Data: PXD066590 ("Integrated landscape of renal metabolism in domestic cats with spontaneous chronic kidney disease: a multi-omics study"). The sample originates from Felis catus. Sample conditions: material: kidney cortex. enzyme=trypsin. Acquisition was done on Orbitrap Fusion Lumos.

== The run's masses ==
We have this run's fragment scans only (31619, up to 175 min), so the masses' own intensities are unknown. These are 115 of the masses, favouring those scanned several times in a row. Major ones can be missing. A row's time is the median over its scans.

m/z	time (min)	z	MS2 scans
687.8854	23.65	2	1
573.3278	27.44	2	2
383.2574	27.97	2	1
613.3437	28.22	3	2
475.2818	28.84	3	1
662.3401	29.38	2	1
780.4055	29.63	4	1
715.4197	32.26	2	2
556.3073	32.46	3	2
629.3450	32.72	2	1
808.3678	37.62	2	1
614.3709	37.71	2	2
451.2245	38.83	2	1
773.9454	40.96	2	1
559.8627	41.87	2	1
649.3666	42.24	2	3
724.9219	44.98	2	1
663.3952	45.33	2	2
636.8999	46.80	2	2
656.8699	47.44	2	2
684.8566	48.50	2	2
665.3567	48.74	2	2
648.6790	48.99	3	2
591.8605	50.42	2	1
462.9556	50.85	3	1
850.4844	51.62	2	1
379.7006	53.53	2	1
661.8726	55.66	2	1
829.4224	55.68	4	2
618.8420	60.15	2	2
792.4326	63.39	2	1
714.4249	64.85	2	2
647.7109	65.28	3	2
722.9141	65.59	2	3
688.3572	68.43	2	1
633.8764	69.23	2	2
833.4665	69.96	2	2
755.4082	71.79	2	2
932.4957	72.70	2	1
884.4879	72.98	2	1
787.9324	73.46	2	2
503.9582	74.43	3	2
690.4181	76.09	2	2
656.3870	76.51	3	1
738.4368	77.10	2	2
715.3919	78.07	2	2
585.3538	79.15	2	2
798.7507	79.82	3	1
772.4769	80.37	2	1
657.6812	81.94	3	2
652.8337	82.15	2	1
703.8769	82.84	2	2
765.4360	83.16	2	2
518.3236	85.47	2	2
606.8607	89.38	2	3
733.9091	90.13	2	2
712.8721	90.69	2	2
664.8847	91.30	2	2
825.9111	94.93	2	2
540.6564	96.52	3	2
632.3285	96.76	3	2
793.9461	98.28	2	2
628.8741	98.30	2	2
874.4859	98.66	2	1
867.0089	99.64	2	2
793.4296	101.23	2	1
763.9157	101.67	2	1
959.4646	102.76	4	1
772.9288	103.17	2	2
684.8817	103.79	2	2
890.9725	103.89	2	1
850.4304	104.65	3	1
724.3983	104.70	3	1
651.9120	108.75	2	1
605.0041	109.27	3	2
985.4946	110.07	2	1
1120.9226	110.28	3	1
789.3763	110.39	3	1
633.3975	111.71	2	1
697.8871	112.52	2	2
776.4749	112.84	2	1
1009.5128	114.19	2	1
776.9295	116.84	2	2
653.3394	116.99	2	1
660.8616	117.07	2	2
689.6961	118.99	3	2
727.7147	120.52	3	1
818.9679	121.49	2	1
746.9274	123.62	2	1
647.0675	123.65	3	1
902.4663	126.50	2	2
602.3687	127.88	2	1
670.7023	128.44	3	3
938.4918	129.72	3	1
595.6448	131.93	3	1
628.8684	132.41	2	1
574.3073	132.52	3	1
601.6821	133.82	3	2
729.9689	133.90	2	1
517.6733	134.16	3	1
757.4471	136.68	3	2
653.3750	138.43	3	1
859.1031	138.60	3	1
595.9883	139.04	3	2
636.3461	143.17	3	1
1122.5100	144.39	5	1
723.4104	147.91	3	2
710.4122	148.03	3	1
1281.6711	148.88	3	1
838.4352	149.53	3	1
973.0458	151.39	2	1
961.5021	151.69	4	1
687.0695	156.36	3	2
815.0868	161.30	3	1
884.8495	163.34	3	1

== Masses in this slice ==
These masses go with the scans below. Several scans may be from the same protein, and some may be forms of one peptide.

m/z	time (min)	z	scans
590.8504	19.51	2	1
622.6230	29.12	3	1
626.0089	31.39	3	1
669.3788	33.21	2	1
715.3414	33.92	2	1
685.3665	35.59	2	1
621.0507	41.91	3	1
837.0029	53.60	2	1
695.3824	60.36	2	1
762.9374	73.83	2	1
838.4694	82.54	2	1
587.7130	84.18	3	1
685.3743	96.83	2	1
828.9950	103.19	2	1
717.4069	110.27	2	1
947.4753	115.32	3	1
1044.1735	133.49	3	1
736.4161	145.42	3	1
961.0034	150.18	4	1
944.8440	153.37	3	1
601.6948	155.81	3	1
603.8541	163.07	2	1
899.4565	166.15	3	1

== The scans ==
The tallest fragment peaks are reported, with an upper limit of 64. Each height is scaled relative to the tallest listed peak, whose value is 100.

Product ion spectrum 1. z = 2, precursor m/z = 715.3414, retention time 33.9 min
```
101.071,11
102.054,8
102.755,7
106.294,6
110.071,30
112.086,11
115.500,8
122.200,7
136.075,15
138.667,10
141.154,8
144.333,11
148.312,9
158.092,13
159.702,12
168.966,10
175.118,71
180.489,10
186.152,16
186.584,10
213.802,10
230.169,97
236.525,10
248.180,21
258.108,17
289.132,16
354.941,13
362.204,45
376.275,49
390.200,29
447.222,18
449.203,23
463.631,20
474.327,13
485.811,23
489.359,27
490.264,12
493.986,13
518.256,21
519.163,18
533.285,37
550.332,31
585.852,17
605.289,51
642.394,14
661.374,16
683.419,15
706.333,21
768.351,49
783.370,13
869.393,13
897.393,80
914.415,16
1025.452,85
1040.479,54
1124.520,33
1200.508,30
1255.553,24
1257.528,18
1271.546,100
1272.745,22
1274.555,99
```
Best candidate: (+229.16)-C(+57.02)GASYEQVMR
Posterior probability: 99%
Next best: nothing close
Assigned peaks: 101.071 Imm-Q, 102.054 Imm-E, 112.086 Imm-R-NH3, 136.075 Imm-Y, 158.092 y1-NH3, 175.118 y1, 230.169 intact tag, 258.108 internal EQ, 289.132 y2-NH3, 362.204 a1, 390.200 b1, 447.222 b2, 490.264 a3, 518.256 b3, 533.285 y4, 605.289 b4, 706.333 p-H2O^2, 768.351 b5, 869.393 a6, 897.393 b6, 1025.452 b7, 1040.479 y9, 1124.520 b8, 1255.553 b9

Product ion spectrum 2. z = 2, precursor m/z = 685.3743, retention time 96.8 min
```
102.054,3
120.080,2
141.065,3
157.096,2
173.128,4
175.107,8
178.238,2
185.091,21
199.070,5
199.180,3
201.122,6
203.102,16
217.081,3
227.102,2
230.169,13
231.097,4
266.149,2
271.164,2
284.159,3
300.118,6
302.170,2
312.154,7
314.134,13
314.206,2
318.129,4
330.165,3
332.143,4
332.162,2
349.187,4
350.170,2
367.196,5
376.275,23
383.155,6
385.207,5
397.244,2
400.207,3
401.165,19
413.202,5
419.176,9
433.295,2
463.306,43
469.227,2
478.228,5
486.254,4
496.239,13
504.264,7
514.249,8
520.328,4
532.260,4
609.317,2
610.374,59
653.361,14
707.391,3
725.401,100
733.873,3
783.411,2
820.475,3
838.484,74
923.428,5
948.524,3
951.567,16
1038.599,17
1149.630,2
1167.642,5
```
Best candidate: TTESLIDFSK(+229.16)
Posterior probability: 99%
Next best: nothing close
Assigned peaks: 102.054 Imm-E, 120.080 Imm-F, 173.128 internal SL-CO, 175.107 a2, 185.091 b2-H2O, 199.070 internal ES-H2O, 201.122 internal SL, 203.102 b2, 217.081 internal ES, 230.169 intact tag, 231.097 internal TE, 300.118 internal TES-H2O, 312.154 internal ESL-H2O, 314.134 b3-H2O, 314.206 internal SLI, 318.129 internal TES, 330.165 internal ESL, 332.143 b3, 376.275 y1, 401.165 b4-H2O, 419.176 b4, 463.306 y2, 504.264 a5, 514.249 b5-H2O, 532.260 b5, 610.374 y3, 707.391 y4-H2O, 725.401 y4, 820.475 y5-H2O, 838.484 y5, 951.567 y6, 1038.599 y7, 1149.630 y8-H2O, 1167.642 y8

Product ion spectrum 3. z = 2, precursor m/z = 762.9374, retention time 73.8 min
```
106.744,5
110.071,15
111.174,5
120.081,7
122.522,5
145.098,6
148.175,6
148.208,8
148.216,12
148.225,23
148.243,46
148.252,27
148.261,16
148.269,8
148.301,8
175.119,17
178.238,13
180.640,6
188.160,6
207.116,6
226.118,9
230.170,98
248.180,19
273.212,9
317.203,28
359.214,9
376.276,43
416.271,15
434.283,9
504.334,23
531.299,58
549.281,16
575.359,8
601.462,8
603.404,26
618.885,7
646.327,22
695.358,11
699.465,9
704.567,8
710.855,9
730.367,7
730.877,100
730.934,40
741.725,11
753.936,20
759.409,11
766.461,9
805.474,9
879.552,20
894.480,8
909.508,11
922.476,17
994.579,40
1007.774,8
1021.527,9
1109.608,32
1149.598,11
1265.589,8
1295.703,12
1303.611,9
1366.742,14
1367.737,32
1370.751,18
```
Best candidate: none found

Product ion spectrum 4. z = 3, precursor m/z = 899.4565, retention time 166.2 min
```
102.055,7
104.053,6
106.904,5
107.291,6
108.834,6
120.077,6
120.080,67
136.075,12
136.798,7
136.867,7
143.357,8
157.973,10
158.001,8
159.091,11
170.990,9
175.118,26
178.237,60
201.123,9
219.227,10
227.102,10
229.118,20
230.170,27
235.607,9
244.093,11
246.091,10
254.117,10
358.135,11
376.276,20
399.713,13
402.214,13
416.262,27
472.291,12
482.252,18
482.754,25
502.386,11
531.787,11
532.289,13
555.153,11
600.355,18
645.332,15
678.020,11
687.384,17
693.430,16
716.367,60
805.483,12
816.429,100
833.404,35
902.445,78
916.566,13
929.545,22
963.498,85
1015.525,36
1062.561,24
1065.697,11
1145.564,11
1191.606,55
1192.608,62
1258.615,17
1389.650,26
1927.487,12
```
Best candidate: unidentified

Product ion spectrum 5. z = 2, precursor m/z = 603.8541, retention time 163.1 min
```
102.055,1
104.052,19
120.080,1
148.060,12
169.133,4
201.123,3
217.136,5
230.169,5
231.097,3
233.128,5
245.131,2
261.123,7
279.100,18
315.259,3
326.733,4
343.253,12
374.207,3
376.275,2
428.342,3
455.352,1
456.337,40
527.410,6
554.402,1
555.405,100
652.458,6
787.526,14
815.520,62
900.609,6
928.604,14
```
Best candidate: (+229.16)-LLVPYLME
Posterior probability: 99%
Next best: nothing close
Assigned peaks: 102.055 Imm-E, 104.052 Imm-M, 148.060 y1, 217.136 internal LM-CO, 230.169 intact tag, 233.128 internal PY-CO, 245.131 internal LM, 261.123 internal PY, 279.100 y2, 315.259 a1, 343.253 b1, 374.207 internal PYL, 428.342 a2, 456.337 b2, 527.410 a3, 555.405 b3, 652.458 b4, 787.526 a5, 815.520 b5, 900.609 a6, 928.604 b6

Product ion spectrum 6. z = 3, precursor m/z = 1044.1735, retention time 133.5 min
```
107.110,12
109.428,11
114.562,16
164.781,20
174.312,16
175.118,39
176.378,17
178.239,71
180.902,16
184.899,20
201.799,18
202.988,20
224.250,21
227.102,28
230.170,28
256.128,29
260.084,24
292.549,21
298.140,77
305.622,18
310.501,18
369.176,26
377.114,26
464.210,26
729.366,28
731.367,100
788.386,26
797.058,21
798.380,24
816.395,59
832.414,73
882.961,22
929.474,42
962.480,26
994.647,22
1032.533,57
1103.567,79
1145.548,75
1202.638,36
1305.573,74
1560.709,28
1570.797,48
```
Best candidate: (+229.16)-SPDEASLSEC(+57.02)PGTPEAAVASLTPGISSDR
Posterior probability: 90%
Next best: nothing close
Assigned peaks: 175.118 y1, 227.102 internal PE, 230.170 intact tag, 256.128 internal PGT, 298.140 internal PEA, 369.176 internal PEAA, 377.114 internal SEC(+57.02), 464.210 y4, 729.366 b5, 731.367 y7, 798.380 b6-H2O, 816.395 b6, 832.414 y8, 929.474 b7, 1032.533 y10, 1103.567 y11, 1145.548 b9, 1202.638 y12, 1305.573 b10, 1560.709 b13, 1570.797 y16

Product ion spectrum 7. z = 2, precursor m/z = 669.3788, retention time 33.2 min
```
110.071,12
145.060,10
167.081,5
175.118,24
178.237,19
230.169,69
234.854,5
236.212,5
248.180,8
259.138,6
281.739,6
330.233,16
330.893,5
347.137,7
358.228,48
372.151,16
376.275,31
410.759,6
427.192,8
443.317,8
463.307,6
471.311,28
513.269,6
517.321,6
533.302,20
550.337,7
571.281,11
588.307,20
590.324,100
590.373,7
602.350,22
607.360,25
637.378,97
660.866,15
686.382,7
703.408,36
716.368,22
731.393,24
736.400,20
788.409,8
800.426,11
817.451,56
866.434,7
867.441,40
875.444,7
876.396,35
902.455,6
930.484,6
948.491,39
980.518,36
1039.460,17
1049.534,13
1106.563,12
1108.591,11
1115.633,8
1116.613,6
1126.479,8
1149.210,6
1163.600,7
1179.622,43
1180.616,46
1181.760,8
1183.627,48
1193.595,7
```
Best candidate: (+229.16)-QLMEGSSK(+229.16)
Posterior probability: 99%
Next best: nothing close
Assigned peaks: 230.169 intact tag, 330.233 a1, 358.228 b1, 376.275 y1, 443.317 a2, 463.307 y2, 471.311 b2, 550.337 y3, 590.324 y4-NH3, 602.350 b3, 607.360 y4, 660.866 p-NH3^2, 731.393 b4, 736.400 y5, 788.409 b5, 867.441 y6, 875.444 b6, 980.518 y7

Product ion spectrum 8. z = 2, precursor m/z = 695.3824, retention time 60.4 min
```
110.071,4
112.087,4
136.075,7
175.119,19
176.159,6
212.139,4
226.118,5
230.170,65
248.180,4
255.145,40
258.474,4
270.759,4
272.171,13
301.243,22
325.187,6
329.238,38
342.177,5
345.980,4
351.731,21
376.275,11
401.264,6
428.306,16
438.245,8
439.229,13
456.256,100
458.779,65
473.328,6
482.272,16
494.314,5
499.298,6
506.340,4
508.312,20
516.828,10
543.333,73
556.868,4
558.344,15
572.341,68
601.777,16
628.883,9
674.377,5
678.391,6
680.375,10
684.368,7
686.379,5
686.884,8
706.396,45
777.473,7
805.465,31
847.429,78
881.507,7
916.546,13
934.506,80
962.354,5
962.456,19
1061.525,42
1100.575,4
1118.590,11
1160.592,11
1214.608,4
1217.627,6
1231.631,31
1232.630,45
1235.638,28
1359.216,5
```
Best candidate: (+229.16)-VVDYVEPSPR
Posterior probability: 99%
Next best: nothing close
Assigned peaks: 112.087 Imm-R-NH3, 136.075 Imm-Y, 175.119 y1, 230.170 intact tag, 255.145 y2-NH3, 272.171 y2, 301.243 a1, 329.238 b1, 342.177 y3-NH3, 428.306 b2, 438.245 y4-H2O, 439.229 y4-NH3, 456.256 y4, 543.333 b3, 684.368 y6, 686.379 p-H2O^2, 686.884 p-H2O^2+i, 706.396 b4, 777.473 a5, 805.465 b5, 847.429 y7, 934.506 b6, 962.456 y8, 1061.525 y9, 1100.575 b8-H2O, 1118.590 b8

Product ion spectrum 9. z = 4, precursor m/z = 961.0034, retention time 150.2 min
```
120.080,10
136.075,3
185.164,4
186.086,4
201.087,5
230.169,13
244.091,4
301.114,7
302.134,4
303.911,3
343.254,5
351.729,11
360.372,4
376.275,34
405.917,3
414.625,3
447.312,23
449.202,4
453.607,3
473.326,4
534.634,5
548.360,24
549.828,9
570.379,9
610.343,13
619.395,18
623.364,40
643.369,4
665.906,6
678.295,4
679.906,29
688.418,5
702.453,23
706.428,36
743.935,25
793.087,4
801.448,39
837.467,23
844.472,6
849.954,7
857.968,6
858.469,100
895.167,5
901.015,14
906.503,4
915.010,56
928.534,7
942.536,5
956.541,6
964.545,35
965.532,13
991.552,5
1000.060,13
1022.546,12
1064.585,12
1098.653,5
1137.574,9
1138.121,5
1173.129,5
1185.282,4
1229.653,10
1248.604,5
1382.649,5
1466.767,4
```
Best candidate: (+229.16)-K(+229.16)DPEGLFLQDNIVAEFSVDENGQMSATAK(+229.16)
Posterior probability: 99%
Next best: nothing close
Assigned peaks: 120.080 Imm-F, 186.086 internal GQ, 201.087 internal AE, 230.169 intact tag, 244.091 internal QD, 301.114 internal ENG, 302.134 internal SVD, 351.729 b2^2, 376.275 y1, 447.312 y2, 449.202 internal FSVD, 548.360 y3, 549.828 b6^2, 619.395 y4, 623.364 b7^2, 679.906 b8^2, 688.418 y5-H2O, 702.453 b2, 706.428 y5, 743.935 b9^2, 801.448 b10^2, 837.467 y6, 849.954 b11-NH3^2, 858.469 b11^2, 906.503 b12-NH3^2, 915.010 b12^2, 964.545 b13^2, 965.532 y7, 991.552 b14-NH3^2, 1000.060 b14^2, 1022.546 y8, 1064.585 b15^2, 1098.653 b6, 1138.121 b16^2, 1173.129 b17-NH3^2, 1248.604 y10-NH3

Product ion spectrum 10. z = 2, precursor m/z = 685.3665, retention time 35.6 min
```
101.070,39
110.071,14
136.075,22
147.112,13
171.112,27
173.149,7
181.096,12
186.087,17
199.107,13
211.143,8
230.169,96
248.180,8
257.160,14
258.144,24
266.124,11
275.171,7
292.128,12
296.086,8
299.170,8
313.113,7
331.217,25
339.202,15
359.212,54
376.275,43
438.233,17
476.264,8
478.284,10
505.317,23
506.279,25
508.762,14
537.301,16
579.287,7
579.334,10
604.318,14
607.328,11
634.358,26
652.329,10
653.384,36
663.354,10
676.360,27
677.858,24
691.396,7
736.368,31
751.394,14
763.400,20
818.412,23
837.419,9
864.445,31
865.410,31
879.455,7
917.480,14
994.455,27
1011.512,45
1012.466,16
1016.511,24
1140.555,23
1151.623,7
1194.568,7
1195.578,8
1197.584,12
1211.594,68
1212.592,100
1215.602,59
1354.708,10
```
Best candidate: (+229.16)-FETEEEK(+229.16)
Posterior probability: 75%
Next best: (+229.16)-EFTEEEK(+229.16) [25%]
Assigned peaks (first sequence): 230.169 intact tag, 376.275 y1, 478.284 a2, 505.317 y2, 506.279 b2, 579.334 a3, 607.328 b3, 634.358 y3, 676.360 p-H2O^2, 736.368 b4, 763.400 y4, 837.419 a5, 864.445 y5, 865.410 b5, 994.455 b6

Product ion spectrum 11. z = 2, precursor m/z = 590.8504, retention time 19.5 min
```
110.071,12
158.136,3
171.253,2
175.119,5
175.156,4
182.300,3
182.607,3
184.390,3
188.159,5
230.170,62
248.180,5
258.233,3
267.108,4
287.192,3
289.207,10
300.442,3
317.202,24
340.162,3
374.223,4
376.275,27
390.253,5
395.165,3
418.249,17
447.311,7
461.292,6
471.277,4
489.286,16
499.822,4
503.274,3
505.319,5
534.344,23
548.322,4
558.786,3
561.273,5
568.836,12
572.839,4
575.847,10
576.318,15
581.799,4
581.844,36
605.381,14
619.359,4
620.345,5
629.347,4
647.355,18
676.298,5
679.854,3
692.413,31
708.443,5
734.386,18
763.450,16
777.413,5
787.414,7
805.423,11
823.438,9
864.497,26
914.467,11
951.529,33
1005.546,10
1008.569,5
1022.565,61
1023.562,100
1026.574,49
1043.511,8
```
Best candidate: (+229.16)-STASASAK(+229.16)
Posterior probability: 99%
Next best: nothing close
Assigned peaks: 230.170 intact tag, 289.207 a1, 317.202 b1, 376.275 y1, 390.253 a2, 418.249 b2, 447.311 y2, 461.292 a3, 471.277 b3-H2O, 489.286 b3, 534.344 y3, 548.322 a4, 576.318 b4, 581.844 p-H2O^2, 605.381 y4, 619.359 a5, 629.347 b5-H2O, 647.355 b5, 692.413 y5, 734.386 b6, 763.450 y6, 787.414 b7-H2O, 805.423 b7, 864.497 y7

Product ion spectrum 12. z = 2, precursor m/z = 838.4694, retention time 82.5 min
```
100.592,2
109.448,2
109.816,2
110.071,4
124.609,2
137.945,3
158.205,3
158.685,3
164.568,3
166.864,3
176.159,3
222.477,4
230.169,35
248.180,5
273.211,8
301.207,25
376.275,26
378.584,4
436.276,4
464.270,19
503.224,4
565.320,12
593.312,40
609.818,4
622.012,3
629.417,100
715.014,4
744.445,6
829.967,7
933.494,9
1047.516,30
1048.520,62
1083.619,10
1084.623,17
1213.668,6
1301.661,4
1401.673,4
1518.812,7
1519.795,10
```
Best candidate: (+229.16)-AYEPLEDPGVK(+229.16)
Posterior probability: 99%
Next best: nothing close
Assigned peaks: 230.169 intact tag, 273.211 a1, 301.207 b1, 376.275 y1, 436.276 a2, 464.270 b2, 565.320 a3, 593.312 b3, 629.417 y4, 744.445 y5, 1047.516 b7, 1083.619 y8

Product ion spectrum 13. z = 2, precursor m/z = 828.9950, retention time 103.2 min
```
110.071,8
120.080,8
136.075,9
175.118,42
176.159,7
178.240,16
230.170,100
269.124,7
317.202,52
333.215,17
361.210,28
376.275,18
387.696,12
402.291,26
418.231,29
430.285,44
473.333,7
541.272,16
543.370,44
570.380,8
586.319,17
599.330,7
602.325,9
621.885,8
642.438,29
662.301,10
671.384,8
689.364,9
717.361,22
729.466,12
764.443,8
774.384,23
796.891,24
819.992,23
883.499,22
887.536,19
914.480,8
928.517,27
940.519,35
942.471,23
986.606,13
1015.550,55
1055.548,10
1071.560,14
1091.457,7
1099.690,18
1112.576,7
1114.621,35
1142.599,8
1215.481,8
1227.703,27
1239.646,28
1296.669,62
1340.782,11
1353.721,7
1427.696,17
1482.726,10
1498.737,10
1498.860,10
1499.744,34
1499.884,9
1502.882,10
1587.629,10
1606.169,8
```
Best candidate: (+229.16)-SIIVSGTVLPSAQR
Posterior probability: 99%
Next best: nothing close
Assigned peaks: 175.118 y1, 230.170 intact tag, 317.202 b1, 402.291 a2, 430.285 b2, 541.272 y5-NH3, 543.370 b3, 642.438 b4, 671.384 y6, 729.466 b5, 819.992 p-H2O^2, 887.536 b7, 928.517 y9, 986.606 b8, 1015.550 y10, 1099.690 b9, 1114.621 y11, 1227.703 y12, 1340.782 y13
Further peaks fit a co-eluting peptide: (+229.16)-MGPAMGPALGAGIER, charge 2, m/z 828.94; its peaks: 418.231 b2, 586.319 b4, 602.325 y6, 717.361 b5, 774.384 b6, 883.499 y9, 940.519 y10, 942.471 b8, 1071.560 y11, 1112.576 b10, 1142.599 y12, 1239.646 y13, 1296.669 y14, 1353.721 b13

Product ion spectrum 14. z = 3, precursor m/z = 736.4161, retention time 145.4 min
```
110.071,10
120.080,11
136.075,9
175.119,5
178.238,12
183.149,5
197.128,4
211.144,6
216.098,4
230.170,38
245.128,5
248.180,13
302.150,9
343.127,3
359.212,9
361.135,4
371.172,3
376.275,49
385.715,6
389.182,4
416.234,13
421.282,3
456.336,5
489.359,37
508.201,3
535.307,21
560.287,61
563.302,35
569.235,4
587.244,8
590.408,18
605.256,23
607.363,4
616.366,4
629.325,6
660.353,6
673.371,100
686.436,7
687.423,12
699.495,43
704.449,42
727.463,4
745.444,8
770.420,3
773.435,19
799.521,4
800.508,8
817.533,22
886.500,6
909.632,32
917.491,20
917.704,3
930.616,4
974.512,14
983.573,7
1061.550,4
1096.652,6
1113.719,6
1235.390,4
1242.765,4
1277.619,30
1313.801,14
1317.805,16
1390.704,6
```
Best candidate: (+229.16)-SQDIPFGSTDIINTLK(+229.16)
Posterior probability: 99%
Next best: nothing close
Assigned peaks: 120.080 Imm-F, 183.149 internal IP-CO, 211.144 internal IP, 216.098 internal NT, 230.170 intact tag, 245.128 internal PF, 302.150 internal PFG, 361.135 internal GSTD, 376.275 y1, 389.182 internal PFGS, 489.359 y2, 560.287 b3, 590.408 y3, 605.256 internal PFGSTD, 673.371 b4, 686.436 y4-H2O, 687.423 y4-NH3, 704.449 y4, 770.420 b5, 799.521 y5-H2O, 800.508 y5-NH3, 817.533 y5, 917.491 b6, 930.616 y6, 974.512 b7, 1061.550 b8, 1277.619 b10, 1390.704 b11

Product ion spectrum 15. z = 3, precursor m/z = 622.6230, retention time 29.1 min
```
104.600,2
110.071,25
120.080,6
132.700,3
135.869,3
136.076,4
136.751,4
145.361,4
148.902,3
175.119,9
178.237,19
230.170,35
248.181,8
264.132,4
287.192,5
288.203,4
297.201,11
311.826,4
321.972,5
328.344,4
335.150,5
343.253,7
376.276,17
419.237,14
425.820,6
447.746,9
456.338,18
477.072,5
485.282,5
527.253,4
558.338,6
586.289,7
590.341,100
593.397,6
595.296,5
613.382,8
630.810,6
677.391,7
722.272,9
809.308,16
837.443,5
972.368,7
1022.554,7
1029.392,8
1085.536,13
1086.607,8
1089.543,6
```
Best candidate: (+229.16)-IIHEDGYSEEEC(+57.02)R
Posterior probability: 99%
Next best: nothing close
Assigned peaks: 110.071 Imm-H, 136.076 Imm-Y, 175.119 y1, 230.170 intact tag, 297.201 b3^2, 335.150 y2, 343.253 b1, 419.237 b5^2, 447.746 b6^2, 456.338 b2, 593.397 b3, 722.272 y5, 809.308 y6, 972.368 y7, 1029.392 y8

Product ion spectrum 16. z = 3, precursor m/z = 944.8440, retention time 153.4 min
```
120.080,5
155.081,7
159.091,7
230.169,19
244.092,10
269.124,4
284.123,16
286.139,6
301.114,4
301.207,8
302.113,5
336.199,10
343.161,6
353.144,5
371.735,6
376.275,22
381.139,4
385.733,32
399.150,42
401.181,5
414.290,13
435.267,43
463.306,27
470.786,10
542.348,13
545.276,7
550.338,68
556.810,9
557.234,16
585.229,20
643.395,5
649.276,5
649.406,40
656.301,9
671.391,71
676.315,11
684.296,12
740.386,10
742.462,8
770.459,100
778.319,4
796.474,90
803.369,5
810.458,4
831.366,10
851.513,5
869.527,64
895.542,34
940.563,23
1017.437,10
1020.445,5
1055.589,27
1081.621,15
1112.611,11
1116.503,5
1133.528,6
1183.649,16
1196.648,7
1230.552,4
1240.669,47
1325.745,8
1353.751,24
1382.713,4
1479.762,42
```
Best candidate: (+229.16)-AIQEVVADGAGLPGEDWVFVSSK(+229.16)
Posterior probability: 99%
Next best: nothing close
Assigned peaks: 120.080 Imm-F, 155.081 internal PG, 159.091 Imm-W, 230.169 intact tag, 244.092 internal ADG, 284.123 internal PGE, 286.139 internal VAD, 301.114 internal DGAG, 301.207 b1, 302.113 internal DW, 343.161 internal VADG, 376.275 y1, 399.150 internal PGED, 401.181 internal DWV, 414.290 b2, 463.306 y2, 542.348 b3, 550.338 y3, 585.229 internal PGEDW, 643.395 a4, 649.406 y4, 671.391 b4, 684.296 internal PGEDWV, 740.386 y11^2, 742.462 a5, 770.459 b5, 796.474 y5, 851.513 b6-H2O, 869.527 b6, 895.542 y6, 940.563 b7, 1055.589 b8, 1081.621 y7, 1112.611 b9, 1183.649 b10, 1196.648 y8, 1240.669 b11, 1353.751 b12, 1382.713 y10, 1479.762 y11

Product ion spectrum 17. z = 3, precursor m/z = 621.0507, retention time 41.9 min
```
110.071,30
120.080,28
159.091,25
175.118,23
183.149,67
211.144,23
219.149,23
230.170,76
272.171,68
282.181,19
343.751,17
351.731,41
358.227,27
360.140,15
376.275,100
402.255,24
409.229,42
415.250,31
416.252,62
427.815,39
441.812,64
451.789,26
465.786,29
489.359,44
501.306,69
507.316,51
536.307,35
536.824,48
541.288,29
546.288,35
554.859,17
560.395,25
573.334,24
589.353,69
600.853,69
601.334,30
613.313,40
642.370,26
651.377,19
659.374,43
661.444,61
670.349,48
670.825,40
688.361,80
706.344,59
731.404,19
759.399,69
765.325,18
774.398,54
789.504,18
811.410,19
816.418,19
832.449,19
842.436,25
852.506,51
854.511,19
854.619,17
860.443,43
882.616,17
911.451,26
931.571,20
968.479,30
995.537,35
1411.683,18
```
Best candidate: (+229.16)-K(+229.16)DEVAAQTALK(+229.16)
Posterior probability: 99%
Next best: nothing close
Assigned peaks: 230.170 intact tag, 351.731 b2^2, 376.275 y1, 416.252 b3^2, 465.786 b4^2, 489.359 y2, 501.306 b5^2, 507.316 y8-NH3^2, 536.824 b6^2, 560.395 y3, 600.853 b7^2, 642.370 b8-H2O^2, 651.377 b8^2, 661.444 y4, 789.504 y5, 931.571 y7

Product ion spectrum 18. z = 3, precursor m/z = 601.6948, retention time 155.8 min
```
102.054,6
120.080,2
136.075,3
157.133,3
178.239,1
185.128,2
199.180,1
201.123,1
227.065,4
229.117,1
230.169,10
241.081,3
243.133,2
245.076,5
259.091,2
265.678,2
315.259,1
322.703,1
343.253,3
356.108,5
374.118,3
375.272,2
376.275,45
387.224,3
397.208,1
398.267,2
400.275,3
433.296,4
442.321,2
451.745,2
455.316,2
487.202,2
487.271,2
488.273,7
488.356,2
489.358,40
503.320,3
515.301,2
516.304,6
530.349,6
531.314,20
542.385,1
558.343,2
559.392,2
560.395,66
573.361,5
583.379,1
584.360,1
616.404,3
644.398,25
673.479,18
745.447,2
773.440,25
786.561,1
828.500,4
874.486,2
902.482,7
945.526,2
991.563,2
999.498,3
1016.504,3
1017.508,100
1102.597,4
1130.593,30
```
Best candidate: (+229.16)-LGMLEEDLIALK(+229.16)
Posterior probability: 99%
Next best: nothing close
Assigned peaks: 102.054 Imm-E, 157.133 internal IA-CO, 185.128 internal IA, 201.123 internal DL-CO, 227.065 internal ED-H2O, 229.117 internal DL, 230.169 intact tag, 241.081 internal EE-H2O, 243.133 internal LE, 245.076 internal ED, 259.091 internal EE, 315.259 a1, 343.253 b1, 356.108 internal EED-H2O, 374.118 internal EED, 376.275 y1, 400.275 b2, 487.202 internal LEED, 489.358 y2, 503.320 a3, 531.314 b3, 542.385 y3-H2O, 560.395 y3, 616.404 a4, 644.398 b4, 673.479 y4, 745.447 a5, 773.440 b5, 786.561 y5, 874.486 a6, 902.482 b6, 999.498 b7-H2O, 1017.508 b7, 1102.597 a8, 1130.593 b8

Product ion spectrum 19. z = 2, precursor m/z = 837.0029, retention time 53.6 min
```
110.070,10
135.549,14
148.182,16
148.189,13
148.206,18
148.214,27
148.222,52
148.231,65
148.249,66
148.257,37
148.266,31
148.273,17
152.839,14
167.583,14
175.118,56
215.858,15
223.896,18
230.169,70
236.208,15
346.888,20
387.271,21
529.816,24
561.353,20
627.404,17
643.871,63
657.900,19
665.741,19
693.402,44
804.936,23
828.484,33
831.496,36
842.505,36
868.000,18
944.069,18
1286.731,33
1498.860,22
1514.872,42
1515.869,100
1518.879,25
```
Best candidate: (+229.16)-EK(+229.16)DQVVEVLR
Posterior probability: 98%
Next best: nothing close
Assigned peaks: 175.118 y1, 230.169 intact tag, 387.271 y3, 529.816 b5^2, 643.871 b7^2, 657.900 y9^2, 693.402 b8^2, 828.484 p-NH3^2, 831.496 b3, 842.505 y7, 1286.731 b7

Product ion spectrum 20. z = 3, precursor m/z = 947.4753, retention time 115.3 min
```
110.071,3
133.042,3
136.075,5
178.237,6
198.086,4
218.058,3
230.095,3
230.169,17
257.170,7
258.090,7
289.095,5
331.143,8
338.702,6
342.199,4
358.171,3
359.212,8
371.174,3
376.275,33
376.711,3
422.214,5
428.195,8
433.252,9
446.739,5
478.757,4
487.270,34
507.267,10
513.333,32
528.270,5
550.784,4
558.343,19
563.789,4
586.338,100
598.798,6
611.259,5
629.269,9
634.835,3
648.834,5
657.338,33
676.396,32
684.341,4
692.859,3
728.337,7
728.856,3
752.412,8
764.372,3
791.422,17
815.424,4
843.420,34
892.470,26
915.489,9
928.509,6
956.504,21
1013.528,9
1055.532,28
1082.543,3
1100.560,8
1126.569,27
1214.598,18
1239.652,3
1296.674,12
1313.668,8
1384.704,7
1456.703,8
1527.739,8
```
Best candidate: (+229.16)-EQVPC(+57.02)LGSNVAC(+57.02)GLAYTDYHK(+229.16)
Posterior probability: 99%
Next best: nothing close
Assigned peaks: 110.071 Imm-H, 133.042 Imm-C(cam), 136.075 Imm-Y, 218.058 internal C(+57.02)G, 230.095 internal PC(+57.02)-CO, 230.169 intact tag, 257.170 y2^2, 258.090 internal PC(+57.02), 289.095 internal AC(+57.02)G, 331.143 internal C(+57.02)LG, 338.702 y3^2, 358.171 internal GSNV, 359.212 b1, 371.174 internal PC(+57.02)L, 376.275 y1, 428.195 internal PC(+57.02)LG, 446.739 y5^2, 487.270 b2, 513.333 y2, 528.270 y6^2, 558.343 a3, 563.789 y7^2, 586.338 b3, 629.269 internal PC(+57.02)LGSN, 676.396 y3, 728.856 y10^2, 764.372 y11^2, 791.422 y4, 815.424 a5, 843.420 b5, 892.470 y5, 928.509 a6, 956.504 b6, 1013.528 b7, 1055.532 y6, 1082.543 b8-H2O, 1100.560 b8, 1126.569 y7, 1214.598 b9, 1239.652 y8, 1296.674 y9, 1313.668 b10, 1384.704 b11, 1456.703 y10, 1527.739 y11

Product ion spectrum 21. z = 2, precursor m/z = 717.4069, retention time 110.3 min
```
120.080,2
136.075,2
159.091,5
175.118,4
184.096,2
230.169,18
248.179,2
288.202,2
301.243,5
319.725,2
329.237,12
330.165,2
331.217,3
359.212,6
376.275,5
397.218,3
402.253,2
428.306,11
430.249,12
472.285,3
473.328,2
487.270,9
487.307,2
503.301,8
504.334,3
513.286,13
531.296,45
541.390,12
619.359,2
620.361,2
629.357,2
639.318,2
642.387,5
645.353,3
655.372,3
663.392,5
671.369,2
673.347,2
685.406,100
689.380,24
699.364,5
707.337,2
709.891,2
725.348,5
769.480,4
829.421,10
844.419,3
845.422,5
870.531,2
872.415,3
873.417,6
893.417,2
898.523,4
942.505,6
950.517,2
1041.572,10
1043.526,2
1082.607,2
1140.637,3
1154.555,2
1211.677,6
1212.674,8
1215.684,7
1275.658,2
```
Best candidate: (+229.16)-VVLPMEM(+15.99)TIR
Posterior probability: 90%
Next best: nothing close
Assigned peaks: 175.118 y1, 230.169 intact tag, 288.202 y2, 301.243 a1, 329.237 b1, 428.306 b2, 472.285 y4-CH4SO, 541.390 b3, 685.406 p-CH4SO^2, 769.480 b5, 829.421 y7-CH4SO, 870.531 a6, 893.417 y7, 898.523 b6, 942.505 y8-CH4SO, 1041.572 y9-CH4SO, 1082.607 b8-CH4SO

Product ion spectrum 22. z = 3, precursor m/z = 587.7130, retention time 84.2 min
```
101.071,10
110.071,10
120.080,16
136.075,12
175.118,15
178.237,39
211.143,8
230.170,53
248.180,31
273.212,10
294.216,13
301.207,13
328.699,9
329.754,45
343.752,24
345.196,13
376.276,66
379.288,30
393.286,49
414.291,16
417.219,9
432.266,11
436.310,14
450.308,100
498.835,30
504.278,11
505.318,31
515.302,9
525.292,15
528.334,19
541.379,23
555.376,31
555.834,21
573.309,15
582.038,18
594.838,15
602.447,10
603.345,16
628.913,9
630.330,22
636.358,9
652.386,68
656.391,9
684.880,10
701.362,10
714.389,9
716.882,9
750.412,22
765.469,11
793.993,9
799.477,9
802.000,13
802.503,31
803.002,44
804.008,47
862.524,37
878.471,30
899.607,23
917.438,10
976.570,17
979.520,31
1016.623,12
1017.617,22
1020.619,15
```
Best candidate: (+229.16)-K(+229.16)VVNPLFEK(+229.16)
Posterior probability: 99%
Next best: nothing close
Assigned peaks: 120.080 Imm-F, 230.170 intact tag, 294.216 b1^2, 343.752 b2^2, 376.276 y1, 393.286 b3^2, 450.308 b4^2, 498.835 b5^2, 505.318 y2, 555.376 b6^2, 582.038 p-NH3^3, 628.913 b7^2, 652.386 y3, 765.469 y4, 862.524 y5, 899.607 b4, 976.570 y6

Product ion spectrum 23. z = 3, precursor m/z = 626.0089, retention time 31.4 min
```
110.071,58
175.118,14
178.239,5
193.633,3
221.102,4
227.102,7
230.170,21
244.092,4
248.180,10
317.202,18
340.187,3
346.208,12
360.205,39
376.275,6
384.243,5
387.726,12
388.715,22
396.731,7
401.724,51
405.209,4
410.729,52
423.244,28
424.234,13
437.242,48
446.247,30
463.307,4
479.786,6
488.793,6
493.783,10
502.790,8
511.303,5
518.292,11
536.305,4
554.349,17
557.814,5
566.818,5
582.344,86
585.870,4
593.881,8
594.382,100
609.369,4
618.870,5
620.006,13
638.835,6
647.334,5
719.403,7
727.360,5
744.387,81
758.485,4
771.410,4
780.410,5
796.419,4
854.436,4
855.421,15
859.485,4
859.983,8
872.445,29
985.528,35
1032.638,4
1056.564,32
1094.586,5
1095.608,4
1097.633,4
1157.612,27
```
Best candidate: (+229.16)-SPPAHTAIQPELTER
Posterior probability: 99%
Next best: nothing close
Assigned peaks: 110.071 Imm-H, 175.118 y1, 227.102 internal PE, 230.170 intact tag, 317.202 b1, 340.187 internal PEL, 360.205 b5^2, 401.724 b6-H2O^2, 405.209 y3, 410.729 b6^2, 437.242 b7-H2O^2, 446.247 b7^2, 493.783 b8-H2O^2, 502.790 b8^2, 511.303 b3, 518.292 y4, 554.349 a4, 557.814 b9-H2O^2, 566.818 b9^2, 582.344 b4, 620.006 p-H2O^3, 638.835 y11-H2O^2, 647.334 y5, 719.403 b5, 727.360 y6-NH3, 744.387 y6, 771.410 y14-H2O^2, 780.410 y14^2, 854.436 y7-H2O, 855.421 y7-NH3, 872.445 y7, 985.528 y8, 1056.564 y9, 1157.612 y10

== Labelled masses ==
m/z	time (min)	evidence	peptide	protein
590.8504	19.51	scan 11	(+229.16)-STASASAK(+229.16)	HADH
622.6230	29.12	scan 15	(+229.16)-IIHEDGYSEEEC(+57.02)R	GNAI2
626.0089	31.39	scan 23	(+229.16)-SPPAHTAIQPELTER	PALM2AKAP2
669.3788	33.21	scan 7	(+229.16)-QLMEGSSK(+229.16)	HIBCH
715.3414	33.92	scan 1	(+229.16)-C(+57.02)GASYEQVMR	TXNRD2
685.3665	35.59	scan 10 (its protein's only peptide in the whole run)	(+229.16)-FETEEEK(+229.16) (uncertain)	CCDC65, if the peptide is right (rests on one peptide)
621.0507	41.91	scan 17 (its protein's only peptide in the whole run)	(+229.16)-K(+229.16)DEVAAQTALK(+229.16)	SLC2A5 (rests on one peptide)
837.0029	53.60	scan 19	(+229.16)-EK(+229.16)DQVVEVLR	ILVBL
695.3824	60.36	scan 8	(+229.16)-VVDYVEPSPR	TXNRD2
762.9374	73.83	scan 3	unassigned	-
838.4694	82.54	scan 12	(+229.16)-AYEPLEDPGVK(+229.16)	TALDO1
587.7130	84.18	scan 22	(+229.16)-K(+229.16)VVNPLFEK(+229.16)	RPL7A
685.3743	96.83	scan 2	TTESLIDFSK(+229.16)	HADH
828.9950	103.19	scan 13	(+229.16)-SIIVSGTVLPSAQR	Galectin (M3WB02)
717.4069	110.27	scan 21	(+229.16)-VVLPMEM(+15.99)TIR	MT-CO2
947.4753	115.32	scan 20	(+229.16)-EQVPC(+57.02)LGSNVAC(+57.02)GLAYTDYHK(+229.16)	ILVBL
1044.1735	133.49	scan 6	(+229.16)-SPDEASLSEC(+57.02)PGTPEAAVASLTPGISSDR	COBLL1
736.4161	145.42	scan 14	(+229.16)-SQDIPFGSTDIINTLK(+229.16)	COBLL1
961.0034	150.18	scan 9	(+229.16)-K(+229.16)DPEGLFLQDNIVAEFSVDENGQMSATAK(+229.16)	RBP4
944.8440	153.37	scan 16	(+229.16)-AIQEVVADGAGLPGEDWVFVSSK(+229.16)	GFUS
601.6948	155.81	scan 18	(+229.16)-LGMLEEDLIALK(+229.16)	HIBCH
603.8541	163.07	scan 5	(+229.16)-LLVPYLME	HADH
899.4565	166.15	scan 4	unassigned	-

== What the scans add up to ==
- Scans 1 and 8: 2 peptides of thioredoxin-disulfide reductase (NADPH) (TXNRD2, A0ABI7ZHH9). These scans cover residues 43-52 and 459-468 of its 498 residues.
- Scans 2, 5 and 11: 3 peptides of 3-hydroxyacyl-CoA dehydrogenase (HADH, A0ABI7YC58). These scans cover residues 16-23, 193-202 and 222-229 of its 314 residues.
- Scans 6 and 14: 2 peptides of Cordon-bleu ubiquitin-like domain-containing protein (COBLL1, A0ABI7ZK83). These scans cover residues 516-544 and 570-585 of its 1258 residues.
- Scans 7 and 18: 2 peptides of 3-hydroxyisobutyryl-CoA hydrolase (HIBCH, A0ABI7ZCK7). These scans cover residues 222-233 and 345-352 of its 418 residues.
- Scans 19 and 20: 2 peptides of 2-hydroxyacyl-CoA lyase 2 (ILVBL, A0ABI7ZVR3). These scans cover residues 618-638 and 653-662 of its 692 residues.